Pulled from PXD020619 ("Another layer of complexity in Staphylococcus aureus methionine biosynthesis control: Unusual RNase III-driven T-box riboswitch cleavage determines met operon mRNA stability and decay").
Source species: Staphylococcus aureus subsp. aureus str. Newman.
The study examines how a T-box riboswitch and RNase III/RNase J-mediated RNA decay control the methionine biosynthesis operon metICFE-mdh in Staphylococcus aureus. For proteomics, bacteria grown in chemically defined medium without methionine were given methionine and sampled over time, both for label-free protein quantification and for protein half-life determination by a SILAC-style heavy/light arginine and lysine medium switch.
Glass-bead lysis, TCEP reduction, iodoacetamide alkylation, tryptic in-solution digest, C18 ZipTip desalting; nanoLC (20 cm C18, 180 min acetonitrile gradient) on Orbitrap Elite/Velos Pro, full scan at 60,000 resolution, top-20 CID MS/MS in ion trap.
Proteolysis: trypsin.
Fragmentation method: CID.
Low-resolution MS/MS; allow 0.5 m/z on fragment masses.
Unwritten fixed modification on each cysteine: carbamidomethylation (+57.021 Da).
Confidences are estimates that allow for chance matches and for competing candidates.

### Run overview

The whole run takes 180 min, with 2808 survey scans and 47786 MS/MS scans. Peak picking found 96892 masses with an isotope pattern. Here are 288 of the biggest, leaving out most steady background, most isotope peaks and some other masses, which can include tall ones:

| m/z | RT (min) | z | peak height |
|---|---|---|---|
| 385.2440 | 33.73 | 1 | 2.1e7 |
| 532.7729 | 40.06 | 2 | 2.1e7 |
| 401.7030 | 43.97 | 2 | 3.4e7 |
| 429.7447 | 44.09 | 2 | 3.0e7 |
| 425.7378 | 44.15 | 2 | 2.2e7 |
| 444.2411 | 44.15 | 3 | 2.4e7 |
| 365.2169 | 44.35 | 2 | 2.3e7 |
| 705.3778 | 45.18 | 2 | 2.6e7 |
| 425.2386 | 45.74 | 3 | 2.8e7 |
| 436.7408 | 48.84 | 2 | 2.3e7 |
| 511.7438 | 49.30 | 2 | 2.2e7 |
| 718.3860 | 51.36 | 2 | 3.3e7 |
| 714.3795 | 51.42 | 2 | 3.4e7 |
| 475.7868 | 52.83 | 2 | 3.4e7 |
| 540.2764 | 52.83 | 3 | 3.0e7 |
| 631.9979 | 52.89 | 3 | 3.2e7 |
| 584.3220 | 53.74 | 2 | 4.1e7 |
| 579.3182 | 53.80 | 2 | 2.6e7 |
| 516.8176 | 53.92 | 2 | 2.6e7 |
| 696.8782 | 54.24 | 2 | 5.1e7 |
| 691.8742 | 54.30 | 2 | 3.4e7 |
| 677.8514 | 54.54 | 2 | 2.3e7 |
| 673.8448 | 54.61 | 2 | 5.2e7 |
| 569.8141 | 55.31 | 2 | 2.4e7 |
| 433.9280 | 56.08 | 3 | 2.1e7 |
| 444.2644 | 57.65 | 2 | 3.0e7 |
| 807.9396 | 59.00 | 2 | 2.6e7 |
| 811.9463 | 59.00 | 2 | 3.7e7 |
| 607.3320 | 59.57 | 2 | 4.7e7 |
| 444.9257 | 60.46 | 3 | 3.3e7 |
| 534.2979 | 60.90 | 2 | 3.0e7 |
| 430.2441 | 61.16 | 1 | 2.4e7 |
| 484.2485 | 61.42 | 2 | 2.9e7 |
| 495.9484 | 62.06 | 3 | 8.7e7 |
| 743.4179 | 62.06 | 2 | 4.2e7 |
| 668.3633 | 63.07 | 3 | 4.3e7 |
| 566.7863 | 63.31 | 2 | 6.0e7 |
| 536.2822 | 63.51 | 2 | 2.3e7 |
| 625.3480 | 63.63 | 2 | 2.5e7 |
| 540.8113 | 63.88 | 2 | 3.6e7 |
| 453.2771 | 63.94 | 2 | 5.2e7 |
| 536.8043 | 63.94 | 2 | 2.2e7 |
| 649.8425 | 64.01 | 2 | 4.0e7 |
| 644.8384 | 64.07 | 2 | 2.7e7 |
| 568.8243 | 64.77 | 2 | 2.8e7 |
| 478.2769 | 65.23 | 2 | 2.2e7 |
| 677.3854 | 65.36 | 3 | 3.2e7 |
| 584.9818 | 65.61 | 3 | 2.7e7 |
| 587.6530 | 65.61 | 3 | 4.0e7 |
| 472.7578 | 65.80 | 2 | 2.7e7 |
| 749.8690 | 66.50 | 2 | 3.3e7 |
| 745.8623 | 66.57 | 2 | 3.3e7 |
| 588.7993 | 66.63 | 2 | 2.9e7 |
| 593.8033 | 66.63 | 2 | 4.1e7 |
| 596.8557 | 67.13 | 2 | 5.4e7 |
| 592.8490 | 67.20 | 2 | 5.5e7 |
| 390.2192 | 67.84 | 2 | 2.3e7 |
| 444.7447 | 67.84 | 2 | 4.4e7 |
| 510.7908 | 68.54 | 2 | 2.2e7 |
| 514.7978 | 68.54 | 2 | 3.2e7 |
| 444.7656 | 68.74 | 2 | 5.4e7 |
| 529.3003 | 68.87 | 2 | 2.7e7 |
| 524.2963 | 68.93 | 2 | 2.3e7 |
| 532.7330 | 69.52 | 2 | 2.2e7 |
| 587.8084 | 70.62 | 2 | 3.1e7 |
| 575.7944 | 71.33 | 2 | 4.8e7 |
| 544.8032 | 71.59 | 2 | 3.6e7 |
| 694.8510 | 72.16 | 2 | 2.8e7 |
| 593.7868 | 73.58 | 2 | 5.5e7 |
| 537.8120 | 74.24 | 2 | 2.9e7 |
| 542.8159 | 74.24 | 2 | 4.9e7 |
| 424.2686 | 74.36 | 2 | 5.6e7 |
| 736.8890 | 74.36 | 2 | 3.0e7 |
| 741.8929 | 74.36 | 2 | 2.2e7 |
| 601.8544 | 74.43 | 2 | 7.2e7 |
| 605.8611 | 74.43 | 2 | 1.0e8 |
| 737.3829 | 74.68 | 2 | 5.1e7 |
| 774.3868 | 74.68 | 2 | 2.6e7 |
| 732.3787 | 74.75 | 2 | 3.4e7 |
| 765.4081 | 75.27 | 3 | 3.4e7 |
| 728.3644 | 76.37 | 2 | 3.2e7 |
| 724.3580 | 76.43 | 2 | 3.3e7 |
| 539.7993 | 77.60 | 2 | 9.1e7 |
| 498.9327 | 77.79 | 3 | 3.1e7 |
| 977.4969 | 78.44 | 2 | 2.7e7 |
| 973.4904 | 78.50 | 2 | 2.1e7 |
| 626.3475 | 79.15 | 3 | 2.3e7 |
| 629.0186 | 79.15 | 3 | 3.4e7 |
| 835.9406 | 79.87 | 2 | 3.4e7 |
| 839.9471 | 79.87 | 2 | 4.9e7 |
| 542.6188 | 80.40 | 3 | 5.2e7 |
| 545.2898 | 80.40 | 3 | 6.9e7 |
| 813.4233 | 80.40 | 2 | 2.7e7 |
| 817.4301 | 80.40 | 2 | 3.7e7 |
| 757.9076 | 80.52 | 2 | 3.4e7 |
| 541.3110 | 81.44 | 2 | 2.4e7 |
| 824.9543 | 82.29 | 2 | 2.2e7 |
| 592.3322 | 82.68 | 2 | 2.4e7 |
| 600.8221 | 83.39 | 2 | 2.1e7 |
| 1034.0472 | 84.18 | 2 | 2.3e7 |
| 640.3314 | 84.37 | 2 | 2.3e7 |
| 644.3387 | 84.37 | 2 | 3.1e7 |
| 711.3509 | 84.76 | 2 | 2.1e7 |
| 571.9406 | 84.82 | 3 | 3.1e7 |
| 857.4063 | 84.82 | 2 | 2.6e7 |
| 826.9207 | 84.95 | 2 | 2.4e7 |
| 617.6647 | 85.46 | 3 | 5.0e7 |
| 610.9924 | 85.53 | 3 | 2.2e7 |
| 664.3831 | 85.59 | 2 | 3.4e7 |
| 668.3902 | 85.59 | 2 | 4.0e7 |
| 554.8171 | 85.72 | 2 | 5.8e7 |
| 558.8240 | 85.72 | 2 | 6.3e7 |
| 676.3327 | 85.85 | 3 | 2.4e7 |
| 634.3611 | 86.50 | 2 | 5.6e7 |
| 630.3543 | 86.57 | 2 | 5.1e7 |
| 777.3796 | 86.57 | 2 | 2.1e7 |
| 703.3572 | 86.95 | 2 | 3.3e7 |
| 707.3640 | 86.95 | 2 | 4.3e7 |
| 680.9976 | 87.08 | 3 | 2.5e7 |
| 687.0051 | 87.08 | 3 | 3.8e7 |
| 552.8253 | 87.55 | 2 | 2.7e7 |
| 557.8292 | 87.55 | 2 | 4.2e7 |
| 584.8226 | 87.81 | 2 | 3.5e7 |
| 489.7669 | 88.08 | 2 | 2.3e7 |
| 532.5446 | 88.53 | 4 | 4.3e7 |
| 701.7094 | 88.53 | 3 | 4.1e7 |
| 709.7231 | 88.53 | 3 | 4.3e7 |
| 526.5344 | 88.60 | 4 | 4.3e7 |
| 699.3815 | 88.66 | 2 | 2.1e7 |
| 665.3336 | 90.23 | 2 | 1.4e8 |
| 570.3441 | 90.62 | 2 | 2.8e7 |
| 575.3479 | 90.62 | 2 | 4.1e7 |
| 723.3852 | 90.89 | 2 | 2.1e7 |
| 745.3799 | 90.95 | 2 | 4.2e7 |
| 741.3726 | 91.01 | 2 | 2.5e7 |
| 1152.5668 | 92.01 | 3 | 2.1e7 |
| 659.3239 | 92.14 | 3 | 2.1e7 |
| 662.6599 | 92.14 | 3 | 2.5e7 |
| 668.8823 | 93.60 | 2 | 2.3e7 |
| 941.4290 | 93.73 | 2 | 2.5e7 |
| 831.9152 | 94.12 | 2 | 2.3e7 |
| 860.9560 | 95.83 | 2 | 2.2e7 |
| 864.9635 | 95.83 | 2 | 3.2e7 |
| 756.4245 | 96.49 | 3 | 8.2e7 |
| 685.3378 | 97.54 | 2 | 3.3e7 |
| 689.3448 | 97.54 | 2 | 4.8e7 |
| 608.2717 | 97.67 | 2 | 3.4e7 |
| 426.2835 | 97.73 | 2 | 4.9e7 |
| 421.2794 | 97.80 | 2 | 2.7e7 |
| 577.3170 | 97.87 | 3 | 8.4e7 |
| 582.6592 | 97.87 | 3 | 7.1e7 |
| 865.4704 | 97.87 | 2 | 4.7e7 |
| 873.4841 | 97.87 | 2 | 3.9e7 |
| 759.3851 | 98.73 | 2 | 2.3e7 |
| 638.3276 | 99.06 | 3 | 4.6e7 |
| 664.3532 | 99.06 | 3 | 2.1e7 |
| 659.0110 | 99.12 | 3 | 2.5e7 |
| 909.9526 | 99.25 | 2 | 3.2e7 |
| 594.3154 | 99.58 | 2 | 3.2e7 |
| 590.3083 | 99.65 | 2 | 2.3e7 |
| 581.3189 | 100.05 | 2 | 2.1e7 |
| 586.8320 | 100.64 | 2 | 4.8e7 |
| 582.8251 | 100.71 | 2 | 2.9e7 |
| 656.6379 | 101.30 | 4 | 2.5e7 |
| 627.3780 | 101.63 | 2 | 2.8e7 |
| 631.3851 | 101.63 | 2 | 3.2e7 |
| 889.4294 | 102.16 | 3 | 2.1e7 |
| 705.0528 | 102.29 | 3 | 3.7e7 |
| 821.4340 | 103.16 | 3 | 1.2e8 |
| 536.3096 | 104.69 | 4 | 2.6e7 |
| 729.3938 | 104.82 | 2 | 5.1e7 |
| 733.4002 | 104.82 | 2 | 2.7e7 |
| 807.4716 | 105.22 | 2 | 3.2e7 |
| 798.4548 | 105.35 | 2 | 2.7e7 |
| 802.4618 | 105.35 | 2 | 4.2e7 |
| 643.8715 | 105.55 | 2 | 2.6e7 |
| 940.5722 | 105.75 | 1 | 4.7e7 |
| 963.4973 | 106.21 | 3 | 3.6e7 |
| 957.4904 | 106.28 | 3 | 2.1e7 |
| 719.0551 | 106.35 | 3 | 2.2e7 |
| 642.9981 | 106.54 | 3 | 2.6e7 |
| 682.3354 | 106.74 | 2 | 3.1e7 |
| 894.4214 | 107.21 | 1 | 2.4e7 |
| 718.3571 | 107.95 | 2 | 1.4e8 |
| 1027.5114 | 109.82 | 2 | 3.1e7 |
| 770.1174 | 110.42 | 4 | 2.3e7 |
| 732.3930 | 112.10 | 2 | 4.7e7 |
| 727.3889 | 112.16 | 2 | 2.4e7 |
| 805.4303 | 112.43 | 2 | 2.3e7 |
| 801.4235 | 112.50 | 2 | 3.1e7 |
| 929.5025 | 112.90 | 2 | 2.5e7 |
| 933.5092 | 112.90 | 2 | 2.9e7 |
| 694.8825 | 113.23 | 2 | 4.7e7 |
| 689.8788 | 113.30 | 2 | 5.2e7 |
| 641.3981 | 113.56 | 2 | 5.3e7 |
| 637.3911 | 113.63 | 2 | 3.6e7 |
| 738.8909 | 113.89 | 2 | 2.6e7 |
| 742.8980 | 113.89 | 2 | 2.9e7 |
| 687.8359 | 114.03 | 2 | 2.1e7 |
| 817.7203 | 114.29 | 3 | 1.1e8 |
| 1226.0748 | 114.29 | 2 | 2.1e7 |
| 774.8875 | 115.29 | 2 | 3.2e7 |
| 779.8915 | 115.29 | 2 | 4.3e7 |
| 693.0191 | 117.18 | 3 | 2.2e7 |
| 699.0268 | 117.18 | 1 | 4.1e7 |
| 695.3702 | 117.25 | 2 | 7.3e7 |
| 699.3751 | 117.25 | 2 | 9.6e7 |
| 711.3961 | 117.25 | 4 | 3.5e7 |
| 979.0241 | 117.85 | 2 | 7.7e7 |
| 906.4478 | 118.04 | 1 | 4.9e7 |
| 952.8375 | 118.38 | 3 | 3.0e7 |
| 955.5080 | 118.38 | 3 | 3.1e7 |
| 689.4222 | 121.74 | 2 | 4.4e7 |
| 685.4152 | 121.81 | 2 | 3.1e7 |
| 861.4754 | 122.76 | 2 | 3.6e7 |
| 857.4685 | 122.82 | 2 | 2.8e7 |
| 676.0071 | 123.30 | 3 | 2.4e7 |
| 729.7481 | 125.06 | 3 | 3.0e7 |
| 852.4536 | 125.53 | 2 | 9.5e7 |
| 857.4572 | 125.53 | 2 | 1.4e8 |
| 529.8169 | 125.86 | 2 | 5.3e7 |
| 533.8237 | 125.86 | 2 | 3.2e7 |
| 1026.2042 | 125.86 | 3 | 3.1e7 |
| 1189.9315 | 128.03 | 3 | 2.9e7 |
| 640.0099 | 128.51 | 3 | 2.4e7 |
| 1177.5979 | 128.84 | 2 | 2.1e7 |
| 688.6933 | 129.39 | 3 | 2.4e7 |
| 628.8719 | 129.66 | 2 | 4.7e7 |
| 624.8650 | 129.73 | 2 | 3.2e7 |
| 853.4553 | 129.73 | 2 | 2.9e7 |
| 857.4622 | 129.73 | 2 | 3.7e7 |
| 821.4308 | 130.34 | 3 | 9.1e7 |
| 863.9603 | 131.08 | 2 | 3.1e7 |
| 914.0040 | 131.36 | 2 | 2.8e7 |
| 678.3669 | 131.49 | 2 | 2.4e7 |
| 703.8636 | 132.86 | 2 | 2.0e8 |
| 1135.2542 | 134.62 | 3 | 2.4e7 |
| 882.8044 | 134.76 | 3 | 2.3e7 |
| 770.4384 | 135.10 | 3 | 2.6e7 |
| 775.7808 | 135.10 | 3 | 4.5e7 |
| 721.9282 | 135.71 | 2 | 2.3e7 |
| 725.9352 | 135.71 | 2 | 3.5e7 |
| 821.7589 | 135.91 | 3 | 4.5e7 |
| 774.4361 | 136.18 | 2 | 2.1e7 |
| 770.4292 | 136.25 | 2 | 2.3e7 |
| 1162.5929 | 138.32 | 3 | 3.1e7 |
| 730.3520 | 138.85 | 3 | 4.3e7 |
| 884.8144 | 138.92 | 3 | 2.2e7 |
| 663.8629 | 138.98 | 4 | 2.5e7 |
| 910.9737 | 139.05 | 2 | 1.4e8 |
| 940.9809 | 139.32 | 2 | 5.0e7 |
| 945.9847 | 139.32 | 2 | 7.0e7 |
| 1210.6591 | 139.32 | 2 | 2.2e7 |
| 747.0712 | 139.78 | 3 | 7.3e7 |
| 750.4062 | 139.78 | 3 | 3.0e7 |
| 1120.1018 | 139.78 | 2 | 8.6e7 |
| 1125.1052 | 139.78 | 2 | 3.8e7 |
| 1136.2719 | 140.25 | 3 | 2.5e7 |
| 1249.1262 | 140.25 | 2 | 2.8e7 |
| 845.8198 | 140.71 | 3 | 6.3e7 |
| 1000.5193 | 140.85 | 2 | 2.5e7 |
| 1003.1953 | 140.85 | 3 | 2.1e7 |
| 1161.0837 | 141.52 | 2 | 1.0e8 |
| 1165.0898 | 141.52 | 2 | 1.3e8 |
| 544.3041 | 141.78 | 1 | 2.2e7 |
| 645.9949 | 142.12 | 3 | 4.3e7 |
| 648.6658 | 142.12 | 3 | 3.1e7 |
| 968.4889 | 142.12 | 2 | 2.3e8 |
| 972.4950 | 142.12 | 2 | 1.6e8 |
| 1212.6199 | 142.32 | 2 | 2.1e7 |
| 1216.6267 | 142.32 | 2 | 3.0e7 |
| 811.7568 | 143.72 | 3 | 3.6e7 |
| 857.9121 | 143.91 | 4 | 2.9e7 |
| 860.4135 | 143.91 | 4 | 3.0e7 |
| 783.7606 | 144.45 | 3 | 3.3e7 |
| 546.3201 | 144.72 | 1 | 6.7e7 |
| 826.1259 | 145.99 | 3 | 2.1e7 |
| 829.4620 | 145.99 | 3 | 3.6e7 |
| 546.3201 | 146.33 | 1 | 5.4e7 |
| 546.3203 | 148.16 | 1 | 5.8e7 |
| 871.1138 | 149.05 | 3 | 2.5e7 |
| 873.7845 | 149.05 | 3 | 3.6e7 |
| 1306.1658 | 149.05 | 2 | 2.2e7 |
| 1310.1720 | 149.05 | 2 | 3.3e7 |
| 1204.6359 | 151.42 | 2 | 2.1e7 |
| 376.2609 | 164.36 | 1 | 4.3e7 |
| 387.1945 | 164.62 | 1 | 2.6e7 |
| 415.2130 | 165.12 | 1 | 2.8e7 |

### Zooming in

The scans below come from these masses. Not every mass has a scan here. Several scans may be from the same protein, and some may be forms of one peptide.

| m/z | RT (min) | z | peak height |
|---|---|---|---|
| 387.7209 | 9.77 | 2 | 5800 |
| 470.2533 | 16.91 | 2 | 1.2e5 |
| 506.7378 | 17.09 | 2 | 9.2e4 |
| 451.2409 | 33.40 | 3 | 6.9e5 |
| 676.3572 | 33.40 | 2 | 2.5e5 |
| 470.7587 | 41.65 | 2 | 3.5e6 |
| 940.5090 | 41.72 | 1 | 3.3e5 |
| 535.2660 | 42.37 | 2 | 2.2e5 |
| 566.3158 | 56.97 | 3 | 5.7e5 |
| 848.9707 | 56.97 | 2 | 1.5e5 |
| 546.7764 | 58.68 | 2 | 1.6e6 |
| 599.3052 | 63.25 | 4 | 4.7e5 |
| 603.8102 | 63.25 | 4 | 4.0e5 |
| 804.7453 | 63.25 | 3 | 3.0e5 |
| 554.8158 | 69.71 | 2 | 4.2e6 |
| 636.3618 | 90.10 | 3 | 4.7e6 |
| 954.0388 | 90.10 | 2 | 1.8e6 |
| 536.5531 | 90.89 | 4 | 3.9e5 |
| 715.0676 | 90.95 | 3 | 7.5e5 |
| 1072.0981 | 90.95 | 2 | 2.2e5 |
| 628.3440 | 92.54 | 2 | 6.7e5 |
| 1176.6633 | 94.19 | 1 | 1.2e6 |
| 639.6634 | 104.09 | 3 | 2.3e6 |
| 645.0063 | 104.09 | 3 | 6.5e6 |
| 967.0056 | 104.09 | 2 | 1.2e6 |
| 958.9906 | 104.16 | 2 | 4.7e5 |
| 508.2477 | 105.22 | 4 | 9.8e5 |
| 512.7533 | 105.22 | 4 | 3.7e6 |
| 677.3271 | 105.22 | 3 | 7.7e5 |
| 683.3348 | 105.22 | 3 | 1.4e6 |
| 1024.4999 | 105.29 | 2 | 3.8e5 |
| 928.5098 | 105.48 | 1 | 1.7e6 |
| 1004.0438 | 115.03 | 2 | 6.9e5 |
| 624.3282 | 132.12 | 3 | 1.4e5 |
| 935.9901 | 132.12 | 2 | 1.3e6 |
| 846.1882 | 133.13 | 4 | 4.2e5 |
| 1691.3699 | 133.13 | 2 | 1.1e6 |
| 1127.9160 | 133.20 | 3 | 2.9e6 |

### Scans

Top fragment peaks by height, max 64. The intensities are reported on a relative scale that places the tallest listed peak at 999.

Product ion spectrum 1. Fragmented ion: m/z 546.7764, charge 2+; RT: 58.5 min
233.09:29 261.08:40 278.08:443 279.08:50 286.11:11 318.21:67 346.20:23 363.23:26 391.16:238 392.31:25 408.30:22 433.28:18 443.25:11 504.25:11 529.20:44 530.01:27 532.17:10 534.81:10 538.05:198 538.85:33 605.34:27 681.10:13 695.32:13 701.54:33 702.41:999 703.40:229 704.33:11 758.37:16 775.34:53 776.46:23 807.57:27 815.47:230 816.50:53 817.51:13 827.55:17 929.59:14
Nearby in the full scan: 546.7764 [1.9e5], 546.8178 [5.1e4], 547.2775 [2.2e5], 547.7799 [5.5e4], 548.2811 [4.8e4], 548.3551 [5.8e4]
What each peak is: 261.08 -> b2-NH3, 278.08 -> b2, 318.21 -> y2, 363.23 -> a3, 391.16 -> b3, 392.31 -> b3 13C, 408.30 -> y7²⁺, 433.28 -> y3, 538.05 -> prec-H2O²⁺, 605.34 -> y5, 702.41 -> y6, 703.40 -> y6 13C, 758.37 -> b7-NH3, 775.34 -> b7, 776.46 -> b7 13C, 815.47 -> y7, 816.50 -> y7 13C
Putative IDs:
- YNIPTADYK(+8.01) (confidence 99%)

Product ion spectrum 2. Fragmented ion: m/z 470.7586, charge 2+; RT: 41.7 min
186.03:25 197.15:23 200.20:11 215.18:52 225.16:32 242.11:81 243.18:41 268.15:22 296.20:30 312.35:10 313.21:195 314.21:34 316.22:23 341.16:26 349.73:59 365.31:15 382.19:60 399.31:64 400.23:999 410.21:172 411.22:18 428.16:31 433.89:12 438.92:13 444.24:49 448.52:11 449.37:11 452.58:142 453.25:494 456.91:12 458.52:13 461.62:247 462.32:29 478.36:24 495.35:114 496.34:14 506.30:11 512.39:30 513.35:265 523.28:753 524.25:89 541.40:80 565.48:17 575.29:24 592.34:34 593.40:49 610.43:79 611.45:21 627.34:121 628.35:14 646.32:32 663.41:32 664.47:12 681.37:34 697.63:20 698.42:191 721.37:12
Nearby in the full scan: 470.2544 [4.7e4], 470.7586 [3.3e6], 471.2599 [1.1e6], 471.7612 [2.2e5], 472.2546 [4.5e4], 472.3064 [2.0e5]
What each peak is: 215.18 -> a2, 242.11 -> y2, 243.18 -> b2, 313.21 -> y3, 349.73 -> y7²⁺, 382.19 -> y4-H2O, 400.23 -> y4, 410.21 -> b4-H2O, 428.16 -> b4, 461.62 -> prec-H2O²⁺, 495.35 -> y5-H2O, 513.35 -> y5, 523.28 -> b5-H2O, 524.25 -> b5-H2O 13C, 541.40 -> b5, 627.34 -> y6, 698.42 -> y7
Putative IDs:
- ELANISAGR(+10.01) (confidence 99%)

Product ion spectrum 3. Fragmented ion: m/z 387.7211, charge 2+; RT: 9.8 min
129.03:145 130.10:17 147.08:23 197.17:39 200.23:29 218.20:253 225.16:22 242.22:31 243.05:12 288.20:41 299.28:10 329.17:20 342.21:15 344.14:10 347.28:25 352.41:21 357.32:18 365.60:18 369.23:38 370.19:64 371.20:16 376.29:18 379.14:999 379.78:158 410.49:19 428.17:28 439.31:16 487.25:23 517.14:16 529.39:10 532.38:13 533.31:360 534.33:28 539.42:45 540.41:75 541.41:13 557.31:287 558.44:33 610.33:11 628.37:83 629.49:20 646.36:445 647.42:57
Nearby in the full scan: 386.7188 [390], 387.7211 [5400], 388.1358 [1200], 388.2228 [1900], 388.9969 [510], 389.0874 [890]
What each peak is: 129.03 -> y1-H2O, 147.08 -> y1, 200.23 -> y2-H2O, 218.20 -> y2, 225.16 -> b2-NH3, 242.22 -> b2, 347.28 -> y3, 379.14 -> prec-H2O²⁺, 428.17 -> b4, 533.31 -> y5, 534.33 -> y5 13C, 539.42 -> b5-H2O, 540.41 -> b5-NH3, 541.41 -> b5-NH3 13C, 557.31 -> b5, 558.44 -> b5 13C, 628.37 -> b6, 629.49 -> b6 13C, 646.36 -> y6, 647.42 -> y6 13C
Putative IDs:
- KIGEEAK (confidence 99%)

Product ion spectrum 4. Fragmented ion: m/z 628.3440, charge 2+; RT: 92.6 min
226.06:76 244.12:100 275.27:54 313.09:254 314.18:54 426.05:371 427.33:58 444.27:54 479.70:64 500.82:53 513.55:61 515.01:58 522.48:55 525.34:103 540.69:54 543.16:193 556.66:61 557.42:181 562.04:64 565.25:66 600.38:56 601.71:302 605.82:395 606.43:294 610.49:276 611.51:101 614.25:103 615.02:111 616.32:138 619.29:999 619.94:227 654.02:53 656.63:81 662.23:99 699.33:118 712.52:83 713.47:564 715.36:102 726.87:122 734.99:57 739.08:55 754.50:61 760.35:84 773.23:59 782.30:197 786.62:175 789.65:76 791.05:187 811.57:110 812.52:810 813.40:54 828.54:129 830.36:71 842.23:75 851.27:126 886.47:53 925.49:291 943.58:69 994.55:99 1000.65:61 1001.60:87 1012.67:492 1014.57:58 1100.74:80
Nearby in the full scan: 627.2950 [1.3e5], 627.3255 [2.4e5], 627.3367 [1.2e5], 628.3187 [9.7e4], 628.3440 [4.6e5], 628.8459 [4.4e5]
What each peak is: 226.06 -> b2-H2O, 244.12 -> b2, 313.09 -> y3 or b3-H2O, 426.05 -> y4, 427.33 -> b4-NH3, 444.27 -> b4, 525.34 -> b5-H2O, 543.16 -> b5, 557.42 -> y5, 600.38 -> b6, 619.29 -> prec-H2O²⁺, 699.33 -> b7, 713.47 -> y7, 812.52 -> y8, 830.36 -> b8, 925.49 -> y9 or b9-H2O, 943.58 -> b9, 994.55 -> y10-H2O, 1012.67 -> y10, 1014.57 -> b10
Putative IDs:
- NESIVGVMLASK(+8.01) (confidence 99%)

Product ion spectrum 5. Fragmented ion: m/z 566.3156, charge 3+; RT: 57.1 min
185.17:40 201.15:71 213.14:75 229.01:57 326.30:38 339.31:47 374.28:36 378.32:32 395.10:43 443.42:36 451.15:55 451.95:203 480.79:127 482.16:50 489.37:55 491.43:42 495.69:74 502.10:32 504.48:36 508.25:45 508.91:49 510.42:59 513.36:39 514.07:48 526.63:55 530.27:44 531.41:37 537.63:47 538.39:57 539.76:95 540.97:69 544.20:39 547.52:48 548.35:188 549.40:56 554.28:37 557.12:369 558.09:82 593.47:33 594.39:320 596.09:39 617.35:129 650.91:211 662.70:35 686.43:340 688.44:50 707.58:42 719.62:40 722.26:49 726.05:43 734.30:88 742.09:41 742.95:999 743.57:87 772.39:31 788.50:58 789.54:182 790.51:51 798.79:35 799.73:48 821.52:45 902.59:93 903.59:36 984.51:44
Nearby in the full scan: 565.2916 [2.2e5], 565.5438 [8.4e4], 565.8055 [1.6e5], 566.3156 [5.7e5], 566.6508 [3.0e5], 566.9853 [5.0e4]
What each peak is: 185.17 -> a2, 213.14 -> b2, 326.30 -> b3, 374.28 -> y3, 489.37 -> y4, 491.43 -> b10²⁺, 510.42 -> b5, 594.39 -> y11²⁺, 617.35 -> y5, 650.91 -> y12²⁺, 686.43 -> y13²⁺, 742.95 -> y14²⁺
Putative IDs:
- VILAIGKGDNVQDAQR (confidence 99%)

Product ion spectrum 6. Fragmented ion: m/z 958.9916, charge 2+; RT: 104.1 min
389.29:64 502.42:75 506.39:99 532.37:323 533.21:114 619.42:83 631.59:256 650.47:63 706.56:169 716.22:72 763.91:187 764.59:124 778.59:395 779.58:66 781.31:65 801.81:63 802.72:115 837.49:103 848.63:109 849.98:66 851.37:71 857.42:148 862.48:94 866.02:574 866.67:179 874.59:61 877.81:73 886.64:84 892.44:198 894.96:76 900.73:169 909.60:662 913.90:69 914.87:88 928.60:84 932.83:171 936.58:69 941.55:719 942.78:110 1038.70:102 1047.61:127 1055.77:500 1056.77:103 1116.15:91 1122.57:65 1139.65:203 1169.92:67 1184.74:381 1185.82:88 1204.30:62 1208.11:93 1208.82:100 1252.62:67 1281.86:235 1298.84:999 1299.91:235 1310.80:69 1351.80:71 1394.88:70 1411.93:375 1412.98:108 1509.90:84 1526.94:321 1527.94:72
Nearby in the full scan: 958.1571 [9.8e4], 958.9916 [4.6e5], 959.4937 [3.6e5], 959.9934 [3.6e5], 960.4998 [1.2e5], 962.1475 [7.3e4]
What each peak is: 506.39 -> b5, 532.37 -> y5, 533.21 -> y5 13C, 619.42 -> b6, 631.59 -> y6, 706.56 -> y12²⁺, 778.59 -> y7, 779.58 -> y7 13C, 837.49 -> y14²⁺, 862.48 -> b8, 866.02 -> y15²⁺, 900.73 -> y16-H2O²⁺, 909.60 -> y16²⁺, 941.55 -> y8, 1038.70 -> y9-NH3, 1055.77 -> y9, 1056.77 -> y9 13C, 1122.57 -> b10-NH3, 1139.65 -> b10, 1184.74 -> y10, 1185.82 -> y10 13C, 1281.86 -> y11-NH3, 1298.84 -> y11, 1299.91 -> y11 13C, 1394.88 -> y12-NH3, 1411.93 -> y12, 1412.98 -> y12 13C, 1509.90 -> y13-NH3, 1526.94 -> y13, 1527.94 -> y13 13C
Putative IDs:
- VSGFDLNENYFVSGLKK (confidence 99%)

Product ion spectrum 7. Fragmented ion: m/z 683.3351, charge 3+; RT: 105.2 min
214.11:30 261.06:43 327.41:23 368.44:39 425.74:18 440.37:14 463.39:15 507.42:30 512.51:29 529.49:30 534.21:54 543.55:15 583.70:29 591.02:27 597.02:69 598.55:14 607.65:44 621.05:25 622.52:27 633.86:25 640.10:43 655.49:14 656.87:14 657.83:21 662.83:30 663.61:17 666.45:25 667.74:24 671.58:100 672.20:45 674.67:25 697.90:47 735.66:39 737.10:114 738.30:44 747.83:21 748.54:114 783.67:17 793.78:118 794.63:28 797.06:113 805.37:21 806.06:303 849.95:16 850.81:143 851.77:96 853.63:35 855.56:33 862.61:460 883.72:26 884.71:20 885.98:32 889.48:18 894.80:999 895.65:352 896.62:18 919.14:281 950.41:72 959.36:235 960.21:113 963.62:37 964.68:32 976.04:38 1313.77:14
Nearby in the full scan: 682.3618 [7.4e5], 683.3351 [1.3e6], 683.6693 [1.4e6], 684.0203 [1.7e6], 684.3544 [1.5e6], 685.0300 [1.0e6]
What each peak is: 368.44 -> y6²⁺, 507.42 -> y4, 597.02 -> y15³⁺, 607.65 -> y10²⁺, 622.52 -> y5, 671.58 -> y11²⁺, 735.66 -> y6, 737.10 -> y12²⁺, 793.78 -> y13²⁺, 850.81 -> y7, 851.77 -> y7 13C, 894.80 -> y15²⁺, 959.36 -> y16²⁺, 963.62 -> y8, 1313.77 -> b11
Putative IDs:
- MESDLMQHIIDLDEGK(+8.01)R(+10.01) (confidence 99%)

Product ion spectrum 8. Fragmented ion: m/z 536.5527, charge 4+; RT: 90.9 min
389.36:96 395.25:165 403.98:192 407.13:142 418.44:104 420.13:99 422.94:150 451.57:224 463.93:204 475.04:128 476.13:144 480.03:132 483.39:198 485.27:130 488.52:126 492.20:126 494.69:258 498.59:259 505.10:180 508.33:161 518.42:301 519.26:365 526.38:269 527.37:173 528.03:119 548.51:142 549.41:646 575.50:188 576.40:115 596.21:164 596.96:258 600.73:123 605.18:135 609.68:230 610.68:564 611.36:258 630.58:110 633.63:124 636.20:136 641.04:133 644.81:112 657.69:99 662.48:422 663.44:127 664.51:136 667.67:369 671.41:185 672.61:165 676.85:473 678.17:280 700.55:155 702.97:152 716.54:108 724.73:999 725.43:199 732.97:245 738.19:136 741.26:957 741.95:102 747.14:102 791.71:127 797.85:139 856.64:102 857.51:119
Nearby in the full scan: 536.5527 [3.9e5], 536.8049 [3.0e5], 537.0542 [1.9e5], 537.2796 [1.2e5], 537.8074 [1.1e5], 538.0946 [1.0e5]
What each peak is: 549.41 -> y5, 596.96 -> b10²⁺, 662.48 -> y6, 663.44 -> y6 13C, 676.85 -> b11²⁺, 741.26 -> b12²⁺
Putative IDs:
- K(+8.01)K(+8.01)DALTYIENCELPVVVK(+8.01) (confidence 75%)

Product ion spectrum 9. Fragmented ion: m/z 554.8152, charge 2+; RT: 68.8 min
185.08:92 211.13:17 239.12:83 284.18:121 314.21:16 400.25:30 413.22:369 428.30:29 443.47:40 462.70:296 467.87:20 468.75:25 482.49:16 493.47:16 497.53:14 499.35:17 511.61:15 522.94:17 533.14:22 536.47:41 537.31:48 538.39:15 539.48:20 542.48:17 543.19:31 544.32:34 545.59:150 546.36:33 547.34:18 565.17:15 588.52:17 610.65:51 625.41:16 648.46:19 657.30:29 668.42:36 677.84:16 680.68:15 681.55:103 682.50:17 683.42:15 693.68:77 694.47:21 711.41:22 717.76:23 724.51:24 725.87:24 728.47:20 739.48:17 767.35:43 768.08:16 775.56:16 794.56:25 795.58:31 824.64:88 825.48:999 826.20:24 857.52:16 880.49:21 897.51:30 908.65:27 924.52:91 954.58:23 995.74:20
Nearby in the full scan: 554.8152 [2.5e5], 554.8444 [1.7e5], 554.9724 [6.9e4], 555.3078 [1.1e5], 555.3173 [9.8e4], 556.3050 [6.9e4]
What each peak is: 185.08 -> y1 or b2, 284.18 -> b3, 413.22 -> y7²⁺, 462.70 -> y8²⁺, 537.31 -> a6, 544.32 -> y4, 545.59 -> prec-H2O²⁺, 657.30 -> y5, 711.41 -> y6-NH3, 728.47 -> y6, 795.58 -> b8, 825.48 -> y7, 924.52 -> y8 or b9
Putative IDs:
- IAVPALTEER(+10.01) (confidence 99%)

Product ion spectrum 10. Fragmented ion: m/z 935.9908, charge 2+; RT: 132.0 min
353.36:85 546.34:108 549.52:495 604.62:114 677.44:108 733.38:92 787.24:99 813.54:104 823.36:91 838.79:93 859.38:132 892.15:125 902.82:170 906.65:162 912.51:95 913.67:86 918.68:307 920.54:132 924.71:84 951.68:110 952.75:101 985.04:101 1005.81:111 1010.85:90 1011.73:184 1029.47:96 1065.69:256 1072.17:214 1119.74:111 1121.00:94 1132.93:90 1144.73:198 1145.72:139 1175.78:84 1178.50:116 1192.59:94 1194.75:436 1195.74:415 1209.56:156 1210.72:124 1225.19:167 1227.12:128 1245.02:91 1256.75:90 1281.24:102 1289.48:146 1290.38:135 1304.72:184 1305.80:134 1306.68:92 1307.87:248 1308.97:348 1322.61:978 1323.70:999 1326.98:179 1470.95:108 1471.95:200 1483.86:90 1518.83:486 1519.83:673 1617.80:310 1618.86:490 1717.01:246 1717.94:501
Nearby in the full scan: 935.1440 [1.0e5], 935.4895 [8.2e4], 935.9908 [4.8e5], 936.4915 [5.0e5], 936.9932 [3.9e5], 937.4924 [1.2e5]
What each peak is: 353.36 -> y3, 546.34 -> b5-H2O, 549.52 -> y5, 677.44 -> b6, 920.54 -> b8, 951.68 -> y8, 1065.69 -> y9, 1192.59 -> b10-NH3, 1194.75 -> y10, 1195.74 -> y10 13C, 1209.56 -> b10, 1210.72 -> b10 13C, 1304.72 -> b11-H2O, 1305.80 -> b11-H2O 13C, 1307.87 -> y11, 1322.61 -> b11, 1323.70 -> b11 13C, 1470.95 -> y12, 1518.83 -> b13, 1617.80 -> b14, 1717.01 -> b15
Putative IDs:
- DALTYIENCELPVVVK(+8.01) (confidence 99%)

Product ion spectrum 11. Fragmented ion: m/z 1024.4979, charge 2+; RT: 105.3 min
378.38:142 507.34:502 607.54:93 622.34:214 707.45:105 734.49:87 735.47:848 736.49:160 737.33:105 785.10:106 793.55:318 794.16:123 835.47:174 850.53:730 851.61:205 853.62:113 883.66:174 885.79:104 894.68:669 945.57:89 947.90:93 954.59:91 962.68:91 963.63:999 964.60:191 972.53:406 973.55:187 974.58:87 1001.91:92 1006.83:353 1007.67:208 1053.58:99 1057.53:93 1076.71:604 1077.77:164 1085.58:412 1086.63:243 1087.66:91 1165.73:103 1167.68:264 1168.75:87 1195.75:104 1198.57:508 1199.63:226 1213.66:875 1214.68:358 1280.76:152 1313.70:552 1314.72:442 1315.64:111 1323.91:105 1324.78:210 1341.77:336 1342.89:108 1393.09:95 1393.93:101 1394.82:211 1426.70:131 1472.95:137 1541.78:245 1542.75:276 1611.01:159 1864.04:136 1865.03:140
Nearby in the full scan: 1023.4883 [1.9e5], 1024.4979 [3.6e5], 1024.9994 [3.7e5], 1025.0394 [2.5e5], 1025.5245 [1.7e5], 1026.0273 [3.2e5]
Same neutral mass as scan 7, in a different charge state and at about the same time. Shared peaks include scan 7's y4, y5, y6, y7, y8, y10²⁺, y13²⁺ and y15²⁺.
What each peak is: 378.38 -> y3, 507.34 -> y4, 607.54 -> y10²⁺, 622.34 -> y5, 707.45 -> b6, 735.47 -> y6, 736.49 -> y6 13C, 793.55 -> y13²⁺, 835.47 -> b7, 850.53 -> y7, 851.61 -> y7 13C, 894.68 -> y15²⁺, 945.57 -> y8-H2O, 963.63 -> y8, 964.60 -> y8 13C, 972.53 -> b8, 973.55 -> b8 13C, 1057.53 -> a9, 1076.71 -> y9, 1077.77 -> y9 13C, 1085.58 -> b9, 1086.63 -> b9 13C, 1195.75 -> y10-H2O, 1198.57 -> b10, 1199.63 -> b10 13C, 1213.66 -> y10, 1214.68 -> y10 13C, 1313.70 -> b11, 1314.72 -> b11 13C, 1324.78 -> y11-NH3, 1341.77 -> y11, 1342.89 -> y11 13C, 1426.70 -> b12, 1472.95 -> y12, 1541.78 -> b13, 1542.75 -> b13 13C, 1864.04 -> b16, 1865.03 -> b16 13C
Putative IDs:
- MESDLMQHIIDLDEGK(+8.01)R(+10.01) (confidence 99%)

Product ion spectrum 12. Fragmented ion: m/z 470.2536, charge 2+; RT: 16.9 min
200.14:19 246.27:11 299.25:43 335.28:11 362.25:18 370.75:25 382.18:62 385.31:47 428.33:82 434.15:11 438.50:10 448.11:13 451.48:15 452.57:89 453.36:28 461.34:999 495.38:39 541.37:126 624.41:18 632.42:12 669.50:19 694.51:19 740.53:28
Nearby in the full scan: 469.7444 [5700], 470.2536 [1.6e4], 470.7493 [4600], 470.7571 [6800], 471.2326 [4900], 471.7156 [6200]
What each peak is: 299.25 -> y3, 370.75 -> y7²⁺, 382.18 -> b4-NH3, 428.33 -> y4, 461.34 -> prec-H2O²⁺, 495.38 -> b5-NH3, 541.37 -> y5, 740.53 -> y7
Putative IDs:
- QAAQIEGSK(+8.01) (confidence 99%)

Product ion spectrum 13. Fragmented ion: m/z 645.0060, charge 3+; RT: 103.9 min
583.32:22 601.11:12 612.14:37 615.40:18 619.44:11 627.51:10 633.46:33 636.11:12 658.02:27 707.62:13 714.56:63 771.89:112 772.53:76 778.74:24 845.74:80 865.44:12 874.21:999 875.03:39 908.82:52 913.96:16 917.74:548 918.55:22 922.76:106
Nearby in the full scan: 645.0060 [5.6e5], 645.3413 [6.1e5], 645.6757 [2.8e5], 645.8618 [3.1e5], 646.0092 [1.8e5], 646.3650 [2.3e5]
Compared with scan 6, the neutral mass is about 16.03 Da heavier. Shifted by that mass, divided by the ion's charge: that scan's y12²⁺ to 714.56, y14²⁺ to 845.74, y15²⁺ to 874.21, y16²⁺ to 917.74.
What each peak is: 612.14 -> y16³⁺, 658.02 -> y11²⁺, 714.56 -> y12²⁺, 771.89 -> y13²⁺, 845.74 -> y14²⁺, 874.21 -> y15²⁺, 917.74 -> y16²⁺
Putative IDs:
- VSGFDLNENYFVSGLK(+8.01)K(+8.01) (confidence 90%)

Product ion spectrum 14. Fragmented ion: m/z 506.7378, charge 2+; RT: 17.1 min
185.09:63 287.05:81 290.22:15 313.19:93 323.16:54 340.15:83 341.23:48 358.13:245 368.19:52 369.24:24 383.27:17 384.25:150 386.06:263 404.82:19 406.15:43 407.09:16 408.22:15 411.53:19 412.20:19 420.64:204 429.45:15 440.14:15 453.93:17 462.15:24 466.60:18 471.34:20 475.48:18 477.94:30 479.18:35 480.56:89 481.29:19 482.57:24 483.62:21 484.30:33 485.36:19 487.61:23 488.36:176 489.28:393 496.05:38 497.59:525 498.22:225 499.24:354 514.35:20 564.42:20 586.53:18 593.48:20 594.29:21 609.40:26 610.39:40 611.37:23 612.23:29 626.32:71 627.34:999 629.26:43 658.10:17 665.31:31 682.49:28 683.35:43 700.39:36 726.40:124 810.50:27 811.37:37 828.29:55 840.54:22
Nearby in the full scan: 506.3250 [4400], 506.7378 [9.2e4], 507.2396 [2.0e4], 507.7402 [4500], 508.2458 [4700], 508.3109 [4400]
What each peak is: 185.09 -> y1, 287.05 -> b3, 313.19 -> y2, 358.13 -> a4, 368.19 -> b4-H2O, 384.25 -> y3, 386.06 -> b4, 420.64 -> y7²⁺, 497.59 -> prec-H2O²⁺, 499.24 -> y4, 514.35 -> b5, 612.23 -> b6-NH3, 627.34 -> y5, 629.26 -> b6, 683.35 -> b7-NH3, 700.39 -> b7, 726.40 -> y6, 811.37 -> b8-NH3, 828.29 -> b8, 840.54 -> y7
Putative IDs:
- GDNVQDAQR(+10.01) (confidence 99%)

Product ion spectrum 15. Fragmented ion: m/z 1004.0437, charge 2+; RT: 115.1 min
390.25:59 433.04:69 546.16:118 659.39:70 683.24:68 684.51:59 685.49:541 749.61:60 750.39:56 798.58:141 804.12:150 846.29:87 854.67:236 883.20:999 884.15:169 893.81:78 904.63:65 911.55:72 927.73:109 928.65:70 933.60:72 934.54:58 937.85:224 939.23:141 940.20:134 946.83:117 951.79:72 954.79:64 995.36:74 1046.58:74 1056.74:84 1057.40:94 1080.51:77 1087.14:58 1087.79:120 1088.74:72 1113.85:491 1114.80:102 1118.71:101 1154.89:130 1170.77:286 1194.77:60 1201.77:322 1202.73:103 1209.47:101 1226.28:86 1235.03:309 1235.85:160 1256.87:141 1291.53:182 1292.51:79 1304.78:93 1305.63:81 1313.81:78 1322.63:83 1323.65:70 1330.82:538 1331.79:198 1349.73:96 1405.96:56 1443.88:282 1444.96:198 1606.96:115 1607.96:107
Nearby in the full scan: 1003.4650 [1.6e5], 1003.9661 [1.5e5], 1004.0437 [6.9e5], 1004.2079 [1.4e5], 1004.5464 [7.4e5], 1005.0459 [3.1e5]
Compared with scan 10, this peptide measures about 136.11 Da heavier. Shared peaks include scan 10's b10 and b11. Shifted by that mass: scan 10's y5 to 685.49 (y6 here), y8 to 1087.79 (y9 here), y9 to 1201.77 (y10 here), y10 to 1330.82 (y11 here), y11 to 1443.88 (y12 here).
What each peak is: 390.25 -> y3, 659.39 -> b6-H2O, 685.49 -> y6, 798.58 -> y7, 804.12 -> y13²⁺, 854.67 -> y14²⁺, 927.73 -> y8, 928.65 -> y8 13C, 946.83 -> y16²⁺, 1080.51 -> b9, 1087.79 -> y9, 1088.74 -> y9 13C, 1201.77 -> y10, 1202.73 -> y10 13C, 1209.47 -> b10, 1313.81 -> y11-NH3, 1322.63 -> b11, 1323.65 -> b11 13C, 1330.82 -> y11, 1331.79 -> y11 13C, 1443.88 -> y12, 1444.96 -> y12 13C, 1606.96 -> y13, 1607.96 -> y13 13C
Putative IDs:
- DALTYIENCELPVVVK(+8.01)K(+8.01) (confidence 99%)

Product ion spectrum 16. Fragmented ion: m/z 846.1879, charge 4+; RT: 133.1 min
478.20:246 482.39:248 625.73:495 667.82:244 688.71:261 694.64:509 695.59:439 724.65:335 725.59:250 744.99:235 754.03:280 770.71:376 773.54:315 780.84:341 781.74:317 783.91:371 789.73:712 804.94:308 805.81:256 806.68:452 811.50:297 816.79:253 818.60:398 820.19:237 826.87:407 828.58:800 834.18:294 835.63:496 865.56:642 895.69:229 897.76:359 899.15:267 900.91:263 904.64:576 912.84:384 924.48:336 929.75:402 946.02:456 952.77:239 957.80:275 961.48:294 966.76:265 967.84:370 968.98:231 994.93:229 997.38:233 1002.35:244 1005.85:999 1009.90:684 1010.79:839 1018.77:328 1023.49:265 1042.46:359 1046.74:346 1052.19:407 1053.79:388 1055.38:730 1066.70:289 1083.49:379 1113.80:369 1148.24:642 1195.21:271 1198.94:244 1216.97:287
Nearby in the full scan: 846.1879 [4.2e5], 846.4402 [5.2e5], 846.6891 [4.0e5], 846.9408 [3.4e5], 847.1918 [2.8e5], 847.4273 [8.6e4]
What each peak is: 482.39 -> y4, 826.87 -> b16²⁺, 865.56 -> y16²⁺, 900.91 -> y17²⁺, 929.75 -> y18²⁺, 1010.79 -> y19²⁺, 1083.49 -> b11
Putative IDs:
- ANSNLLNGVTVDYYGAPTPVQQLASINVPEAR(+10.01) (confidence 90%)

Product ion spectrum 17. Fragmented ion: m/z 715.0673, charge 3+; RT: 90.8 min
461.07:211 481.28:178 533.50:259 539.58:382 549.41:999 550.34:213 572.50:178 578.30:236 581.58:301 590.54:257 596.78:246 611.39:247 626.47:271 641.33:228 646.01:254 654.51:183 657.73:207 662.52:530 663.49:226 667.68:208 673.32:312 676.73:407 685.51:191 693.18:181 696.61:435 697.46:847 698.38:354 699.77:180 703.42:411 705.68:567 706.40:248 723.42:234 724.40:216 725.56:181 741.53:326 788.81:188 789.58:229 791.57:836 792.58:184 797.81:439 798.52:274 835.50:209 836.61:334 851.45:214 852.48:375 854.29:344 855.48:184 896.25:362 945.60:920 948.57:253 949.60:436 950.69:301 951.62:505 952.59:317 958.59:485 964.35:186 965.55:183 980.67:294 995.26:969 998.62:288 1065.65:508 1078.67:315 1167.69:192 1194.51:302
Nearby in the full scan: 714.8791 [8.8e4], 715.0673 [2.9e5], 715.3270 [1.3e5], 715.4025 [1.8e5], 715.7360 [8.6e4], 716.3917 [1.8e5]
Compared with scan 10, this peptide measures about 272.21 Da heavier. Recurring here: that scan's y5, y8 and y9. Moved by the same mass: scan 10's b6 to 949.60 (b8 here).
What each peak is: 533.50 -> y9²⁺, 549.41 -> y5, 550.34 -> y5 13C, 572.50 -> b5, 596.78 -> b10²⁺, 654.51 -> y11²⁺, 662.52 -> y6, 663.49 -> y6 13C, 741.53 -> b12²⁺, 791.57 -> y7, 792.58 -> y7 13C, 797.81 -> b13²⁺, 836.61 -> b7, 896.25 -> b15²⁺, 945.60 -> b16²⁺, 949.60 -> b8, 950.69 -> b8 13C, 951.62 -> y8, 952.59 -> y8 13C, 995.26 -> b17²⁺, 1065.65 -> y9, 1078.67 -> b9
Putative IDs:
- K(+8.01)K(+8.01)DALTYIENCELPVVVK(+8.01) (confidence 99%)

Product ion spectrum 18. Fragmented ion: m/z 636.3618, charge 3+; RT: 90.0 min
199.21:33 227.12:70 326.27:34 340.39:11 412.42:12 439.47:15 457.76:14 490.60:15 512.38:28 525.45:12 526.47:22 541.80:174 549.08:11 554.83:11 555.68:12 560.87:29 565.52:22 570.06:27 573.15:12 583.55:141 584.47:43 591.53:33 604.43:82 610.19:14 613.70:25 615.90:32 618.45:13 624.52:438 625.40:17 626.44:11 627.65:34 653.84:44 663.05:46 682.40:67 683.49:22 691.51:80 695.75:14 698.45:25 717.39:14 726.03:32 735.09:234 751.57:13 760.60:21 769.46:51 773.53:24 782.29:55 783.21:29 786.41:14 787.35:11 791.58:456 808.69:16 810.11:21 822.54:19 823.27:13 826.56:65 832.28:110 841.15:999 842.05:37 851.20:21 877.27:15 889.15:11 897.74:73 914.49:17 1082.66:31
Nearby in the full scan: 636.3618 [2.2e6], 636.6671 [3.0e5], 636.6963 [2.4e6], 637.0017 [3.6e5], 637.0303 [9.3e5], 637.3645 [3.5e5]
What each peak is: 227.12 -> b2, 326.27 -> b3, 512.38 -> y4, 526.47 -> b5, 570.06 -> b10²⁺, 604.43 -> b11-H2O²⁺, 663.05 -> b12²⁺, 682.40 -> y6, 683.49 -> y6 13C, 691.51 -> y12²⁺, 698.45 -> b13²⁺, 726.03 -> y13-H2O²⁺, 735.09 -> y13²⁺, 769.46 -> y7, 791.58 -> y14²⁺, 832.28 -> y15-H2O²⁺ or y15-NH3²⁺, 841.15 -> y15²⁺, 897.74 -> y16²⁺
Putative IDs:
- LLVISPYDK(+8.01)TSVADIEK(+8.01) (confidence 99%)

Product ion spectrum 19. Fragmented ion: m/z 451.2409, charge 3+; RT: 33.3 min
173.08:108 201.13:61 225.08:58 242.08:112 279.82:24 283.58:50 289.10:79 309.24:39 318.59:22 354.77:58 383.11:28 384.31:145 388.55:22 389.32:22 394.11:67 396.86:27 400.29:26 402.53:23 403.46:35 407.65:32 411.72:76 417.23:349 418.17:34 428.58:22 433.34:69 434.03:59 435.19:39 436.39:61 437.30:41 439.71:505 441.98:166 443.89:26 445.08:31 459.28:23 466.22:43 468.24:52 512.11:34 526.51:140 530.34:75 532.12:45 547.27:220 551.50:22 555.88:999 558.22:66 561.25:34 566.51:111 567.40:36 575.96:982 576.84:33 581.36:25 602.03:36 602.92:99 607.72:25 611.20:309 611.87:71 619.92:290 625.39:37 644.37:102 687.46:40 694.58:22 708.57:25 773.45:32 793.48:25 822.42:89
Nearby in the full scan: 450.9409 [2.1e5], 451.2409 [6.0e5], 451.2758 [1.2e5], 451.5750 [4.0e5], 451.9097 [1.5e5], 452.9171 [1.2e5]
What each peak is: 242.08 -> b2, 289.10 -> y2, 411.72 -> b7²⁺, 417.23 -> y3, 418.17 -> y3 13C, 443.89 -> y7²⁺, 466.22 -> b4, 468.24 -> b8²⁺, 530.34 -> y4, 547.27 -> y9-NH3²⁺ or y9-H2O²⁺, 555.88 -> y9²⁺, 619.92 -> y10²⁺, 644.37 -> y5, 773.45 -> y6, 822.42 -> b7
Putative IDs:
- LQSHIENLQNR (confidence 99%)

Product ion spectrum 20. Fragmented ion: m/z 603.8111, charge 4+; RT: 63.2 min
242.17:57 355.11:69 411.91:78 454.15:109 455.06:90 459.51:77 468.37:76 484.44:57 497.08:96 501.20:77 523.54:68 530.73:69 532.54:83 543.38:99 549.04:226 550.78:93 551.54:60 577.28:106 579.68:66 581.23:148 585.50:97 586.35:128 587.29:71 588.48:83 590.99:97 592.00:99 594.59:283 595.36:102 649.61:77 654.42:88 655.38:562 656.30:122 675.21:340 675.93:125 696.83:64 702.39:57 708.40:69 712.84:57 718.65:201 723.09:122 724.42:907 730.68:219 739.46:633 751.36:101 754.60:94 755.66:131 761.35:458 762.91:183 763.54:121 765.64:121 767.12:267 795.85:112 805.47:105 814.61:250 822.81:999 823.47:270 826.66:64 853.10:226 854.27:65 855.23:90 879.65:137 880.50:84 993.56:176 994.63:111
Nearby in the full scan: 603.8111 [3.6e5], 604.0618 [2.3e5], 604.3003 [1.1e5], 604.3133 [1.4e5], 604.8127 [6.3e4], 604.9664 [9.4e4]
What each peak is: 355.11 -> y3, 411.91 -> b7²⁺, 468.37 -> b8²⁺, 484.44 -> y4, 532.54 -> b9²⁺, 655.38 -> y6, 656.30 -> y6 13C, 675.21 -> y12²⁺, 708.40 -> b6, 724.42 -> y19³⁺ or b19³⁺, 739.46 -> y13²⁺, 751.36 -> y7-NH3, 765.64 -> b13²⁺, 795.85 -> y14²⁺, 805.47 -> b7-NH3, 822.81 -> b14²⁺, 853.10 -> y15²⁺, 879.65 -> b15²⁺
Putative IDs:
- LQSHIENLQNR(+10.01)GEDIGNEISK(+8.01) (confidence 99%)

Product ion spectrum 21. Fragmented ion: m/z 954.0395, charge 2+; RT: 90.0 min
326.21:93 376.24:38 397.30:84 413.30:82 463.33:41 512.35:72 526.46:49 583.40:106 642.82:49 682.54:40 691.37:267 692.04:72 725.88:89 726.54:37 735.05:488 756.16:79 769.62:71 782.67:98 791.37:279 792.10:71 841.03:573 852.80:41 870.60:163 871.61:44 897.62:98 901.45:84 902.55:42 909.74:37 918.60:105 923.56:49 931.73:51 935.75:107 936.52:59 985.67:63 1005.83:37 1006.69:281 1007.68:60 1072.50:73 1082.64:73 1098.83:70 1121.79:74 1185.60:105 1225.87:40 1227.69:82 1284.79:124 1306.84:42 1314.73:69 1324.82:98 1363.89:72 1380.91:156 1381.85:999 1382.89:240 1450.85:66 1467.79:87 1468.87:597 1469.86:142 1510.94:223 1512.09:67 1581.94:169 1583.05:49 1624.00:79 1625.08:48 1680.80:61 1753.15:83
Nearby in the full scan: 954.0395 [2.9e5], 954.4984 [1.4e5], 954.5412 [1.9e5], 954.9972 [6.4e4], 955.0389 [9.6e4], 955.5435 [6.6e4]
Same neutral mass as scan 18, in a different charge state and at about the same time. Recurring here: that scan's b5, y4, y6, y7, y12²⁺, y13²⁺, y15²⁺ and y16²⁺.
What each peak is: 326.21 -> b3, 397.30 -> y3, 512.35 -> y4, 526.46 -> b5, 583.40 -> y5, 682.54 -> y6, 691.37 -> y12²⁺, 735.05 -> y13²⁺, 756.16 -> b14²⁺, 769.62 -> y7, 782.67 -> y14-H2O²⁺, 841.03 -> y15²⁺, 870.60 -> y8, 871.61 -> y8 13C, 897.62 -> y16²⁺, 1006.69 -> y9, 1007.68 -> y9 13C, 1225.87 -> b11, 1284.79 -> y11, 1306.84 -> b12-H2O, 1324.82 -> b12, 1363.89 -> y12-H2O, 1381.85 -> y12, 1382.89 -> y12 13C, 1450.85 -> y13-H2O, 1468.87 -> y13, 1469.86 -> y13 13C, 1510.94 -> b14, 1512.09 -> b14 13C, 1581.94 -> y14, 1583.05 -> y14 13C, 1624.00 -> b15, 1625.08 -> b15 13C, 1753.15 -> b16
Putative IDs:
- LLVISPYDK(+8.01)TSVADIEK(+8.01) (confidence 99%)

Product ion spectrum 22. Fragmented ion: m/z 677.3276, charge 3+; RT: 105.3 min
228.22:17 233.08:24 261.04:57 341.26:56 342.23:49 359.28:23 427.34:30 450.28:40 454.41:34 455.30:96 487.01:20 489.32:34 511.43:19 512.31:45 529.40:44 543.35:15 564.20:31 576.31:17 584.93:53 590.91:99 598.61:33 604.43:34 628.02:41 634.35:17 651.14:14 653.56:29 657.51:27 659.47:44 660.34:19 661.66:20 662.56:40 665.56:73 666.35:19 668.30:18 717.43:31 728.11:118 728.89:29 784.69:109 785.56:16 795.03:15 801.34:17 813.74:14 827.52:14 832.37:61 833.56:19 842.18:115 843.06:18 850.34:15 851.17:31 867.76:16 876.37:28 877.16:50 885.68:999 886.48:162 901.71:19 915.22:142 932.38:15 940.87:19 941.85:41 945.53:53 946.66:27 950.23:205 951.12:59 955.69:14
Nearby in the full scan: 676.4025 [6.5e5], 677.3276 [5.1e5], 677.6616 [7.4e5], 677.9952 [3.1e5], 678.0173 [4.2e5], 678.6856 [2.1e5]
Compared with scan 11, this peptide measures about 18.02 Da lighter. Shifted by that mass: scan 11's y4 to 489.32, y5 to 604.43, y6 to 717.43, y7 to 832.37, y8 to 945.53.
What each peak is: 233.08 -> a2, 261.04 -> b2, 489.32 -> y4, 590.91 -> b10-H2O²⁺ or y15³⁺, 604.43 -> y5, 657.51 -> b11²⁺, 662.56 -> y11²⁺, 717.43 -> y6, 728.11 -> y12²⁺, 784.69 -> y13²⁺, 832.37 -> y7, 833.56 -> y7 13C, 842.18 -> y14²⁺, 885.68 -> y15²⁺, 945.53 -> y8, 946.66 -> y8 13C, 950.23 -> y16²⁺
Putative IDs:
- MESDLMQHIIDLDEGKR (confidence 99%)

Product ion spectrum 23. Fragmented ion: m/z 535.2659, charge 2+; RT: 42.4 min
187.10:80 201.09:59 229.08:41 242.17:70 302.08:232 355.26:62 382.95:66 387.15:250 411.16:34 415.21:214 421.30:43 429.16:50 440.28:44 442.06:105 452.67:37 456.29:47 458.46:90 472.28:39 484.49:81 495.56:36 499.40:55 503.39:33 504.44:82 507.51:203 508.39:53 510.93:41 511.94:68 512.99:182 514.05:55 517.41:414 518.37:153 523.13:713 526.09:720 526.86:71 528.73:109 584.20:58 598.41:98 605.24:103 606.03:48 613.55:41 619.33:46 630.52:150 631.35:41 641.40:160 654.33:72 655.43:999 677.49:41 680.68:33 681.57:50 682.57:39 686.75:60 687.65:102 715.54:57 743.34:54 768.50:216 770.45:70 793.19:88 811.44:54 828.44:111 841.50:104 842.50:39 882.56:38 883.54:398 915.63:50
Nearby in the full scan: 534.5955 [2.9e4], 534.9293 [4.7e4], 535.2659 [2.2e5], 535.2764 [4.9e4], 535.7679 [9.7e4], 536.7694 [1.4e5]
Against scan 20, this peptide measures about 1342.70 Da lighter. Recurring here: scan 20's y3, y4 and y6.
What each peak is: 187.10 -> b2, 242.17 -> y2, 302.08 -> b3, 355.26 -> y3, 415.21 -> b4, 472.28 -> b5, 484.49 -> y4, 526.09 -> prec-H2O²⁺, 598.41 -> y5, 655.43 -> y6, 768.50 -> y7, 811.44 -> b8-NH3, 828.44 -> b8, 883.54 -> y8
Putative IDs:
- GEDIGNEISK(+8.01) (confidence 99%)

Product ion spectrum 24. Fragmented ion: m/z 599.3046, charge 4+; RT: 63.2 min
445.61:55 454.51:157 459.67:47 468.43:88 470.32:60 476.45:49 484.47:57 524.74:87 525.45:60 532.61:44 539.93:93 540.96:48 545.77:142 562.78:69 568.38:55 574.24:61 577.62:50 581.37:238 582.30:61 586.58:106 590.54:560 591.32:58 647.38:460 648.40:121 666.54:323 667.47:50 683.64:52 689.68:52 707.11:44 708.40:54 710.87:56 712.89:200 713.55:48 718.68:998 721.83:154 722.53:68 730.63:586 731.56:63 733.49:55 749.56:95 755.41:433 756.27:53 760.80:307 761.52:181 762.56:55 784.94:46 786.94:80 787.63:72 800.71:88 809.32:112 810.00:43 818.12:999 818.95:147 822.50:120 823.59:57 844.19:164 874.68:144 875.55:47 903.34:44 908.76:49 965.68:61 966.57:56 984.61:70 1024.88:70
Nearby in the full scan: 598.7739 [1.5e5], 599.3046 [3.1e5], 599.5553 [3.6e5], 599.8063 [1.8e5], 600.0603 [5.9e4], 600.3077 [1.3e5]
Compared with scan 20, this peptide measures about 18.03 Da lighter. Recurring here: that scan's b6 and b8²⁺. Shifted by that mass, divided by the ion's charge: scan 20's y12²⁺ to 666.54, y13²⁺ to 730.63, y14²⁺ to 786.94, y15²⁺ to 844.19.
What each peak is: 468.43 -> b8²⁺, 476.45 -> y4, 590.54 -> y5, 647.38 -> y6, 648.40 -> y6 13C, 666.54 -> y12²⁺, 708.40 -> b6, 718.68 -> y19³⁺, 730.63 -> y13²⁺, 760.80 -> b13²⁺, 761.52 -> y20³⁺, 786.94 -> y14²⁺, 818.12 -> b14²⁺, 822.50 -> b7, 823.59 -> b7 13C, 844.19 -> y15²⁺, 874.68 -> b15²⁺, 908.76 -> y16²⁺
Putative IDs:
- LQSHIENLQNRGEDIGNEISK (confidence 99%)

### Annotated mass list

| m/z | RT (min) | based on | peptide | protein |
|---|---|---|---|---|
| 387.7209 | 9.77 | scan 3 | KIGEEAK | frr |
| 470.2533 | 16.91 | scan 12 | QAAQIEGSK(+8.01) | purD |
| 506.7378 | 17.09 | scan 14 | GDNVQDAQR(+10.01) | purD |
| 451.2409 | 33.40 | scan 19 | LQSHIENLQNR | Uncharacterized protein (A0A0H3K972) |
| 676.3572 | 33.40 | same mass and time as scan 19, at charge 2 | LQSHIENLQNR | Uncharacterized protein (A0A0H3K972) |
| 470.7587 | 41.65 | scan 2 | ELANISAGR(+10.01) | frr |
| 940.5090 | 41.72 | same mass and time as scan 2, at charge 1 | ELANISAGR(+10.01) | frr |
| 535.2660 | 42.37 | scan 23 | GEDIGNEISK(+8.01) | Uncharacterized protein (A0A0H3K972) |
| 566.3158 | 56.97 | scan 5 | VILAIGKGDNVQDAQR | purD |
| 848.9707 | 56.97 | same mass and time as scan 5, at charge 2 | VILAIGKGDNVQDAQR | purD |
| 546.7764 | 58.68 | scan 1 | YNIPTADYK(+8.01) | purD |
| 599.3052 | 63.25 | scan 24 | LQSHIENLQNRGEDIGNEISK | Uncharacterized protein (A0A0H3K972) |
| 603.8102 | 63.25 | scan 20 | LQSHIENLQNR(+10.01)GEDIGNEISK(+8.01) | Uncharacterized protein (A0A0H3K972) |
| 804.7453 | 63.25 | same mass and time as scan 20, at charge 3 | LQSHIENLQNR(+10.01)GEDIGNEISK(+8.01) | Uncharacterized protein (A0A0H3K972) |
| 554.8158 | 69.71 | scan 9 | IAVPALTEER(+10.01) | frr |
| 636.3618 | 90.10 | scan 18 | LLVISPYDK(+8.01)TSVADIEK(+8.01) | frr |
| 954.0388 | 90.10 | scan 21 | LLVISPYDK(+8.01)TSVADIEK(+8.01) | frr |
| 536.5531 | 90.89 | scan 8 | K(+8.01)K(+8.01)DALTYIENCELPVVVK(+8.01) (uncertain) | purD, if the peptide is right |
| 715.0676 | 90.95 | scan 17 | K(+8.01)K(+8.01)DALTYIENCELPVVVK(+8.01) | purD |
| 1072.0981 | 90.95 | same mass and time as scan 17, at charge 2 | K(+8.01)K(+8.01)DALTYIENCELPVVVK(+8.01) | purD |
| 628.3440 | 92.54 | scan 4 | NESIVGVMLASK(+8.01) | purD |
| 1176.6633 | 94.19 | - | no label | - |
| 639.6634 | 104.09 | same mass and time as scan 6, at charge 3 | VSGFDLNENYFVSGLKK | purD |
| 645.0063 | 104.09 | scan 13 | VSGFDLNENYFVSGLK(+8.01)K(+8.01) | purD |
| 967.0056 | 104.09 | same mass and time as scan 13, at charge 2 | VSGFDLNENYFVSGLK(+8.01)K(+8.01) | purD |
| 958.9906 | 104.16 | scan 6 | VSGFDLNENYFVSGLKK | purD |
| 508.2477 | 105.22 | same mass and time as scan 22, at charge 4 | MESDLMQHIIDLDEGKR | purD |
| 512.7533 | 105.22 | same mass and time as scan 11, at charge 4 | MESDLMQHIIDLDEGK(+8.01)R(+10.01) | purD |
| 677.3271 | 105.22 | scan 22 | MESDLMQHIIDLDEGKR | purD |
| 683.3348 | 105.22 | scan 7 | MESDLMQHIIDLDEGK(+8.01)R(+10.01) | purD |
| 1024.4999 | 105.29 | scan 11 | MESDLMQHIIDLDEGK(+8.01)R(+10.01) | purD |
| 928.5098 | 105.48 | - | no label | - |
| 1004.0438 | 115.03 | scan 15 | DALTYIENCELPVVVK(+8.01)K(+8.01) | purD |
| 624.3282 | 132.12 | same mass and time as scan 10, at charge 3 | DALTYIENCELPVVVK(+8.01) | purD |
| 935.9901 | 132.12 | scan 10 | DALTYIENCELPVVVK(+8.01) | purD |
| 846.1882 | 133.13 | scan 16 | ANSNLLNGVTVDYYGAPTPVQQLASINVPEAR(+10.01) | frr |
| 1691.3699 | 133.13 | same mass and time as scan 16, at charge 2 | ANSNLLNGVTVDYYGAPTPVQQLASINVPEAR(+10.01) | frr |
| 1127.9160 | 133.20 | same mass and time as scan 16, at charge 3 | ANSNLLNGVTVDYYGAPTPVQQLASINVPEAR(+10.01) | frr |

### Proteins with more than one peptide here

- Scans 1, 4, 5, 6, 7, 10, 11, 12, 13, 14, 15, 17 and 22: 10 peptides of Phosphoribosylamine--glycine ligase (purD, P65895). These scans cover residues 96-104, 114-122, 127-145, 298-314, 321-332, 344-360 and 372-387 of its 415 residues. Scan 8 may belong here too.
- Scans 2, 3, 9, 16, 18 and 21: 5 peptides of Ribosome-recycling factor (frr, A6QGF9). These scans cover residues 22-79, 99-108 and 118-124 of its 184 residues.
- Scans 19, 20, 23 and 24: 3 peptides of Uncharacterized protein (NWMN_1730, A0A0H3K972). These scans cover residues 101-121 of its 121 residues.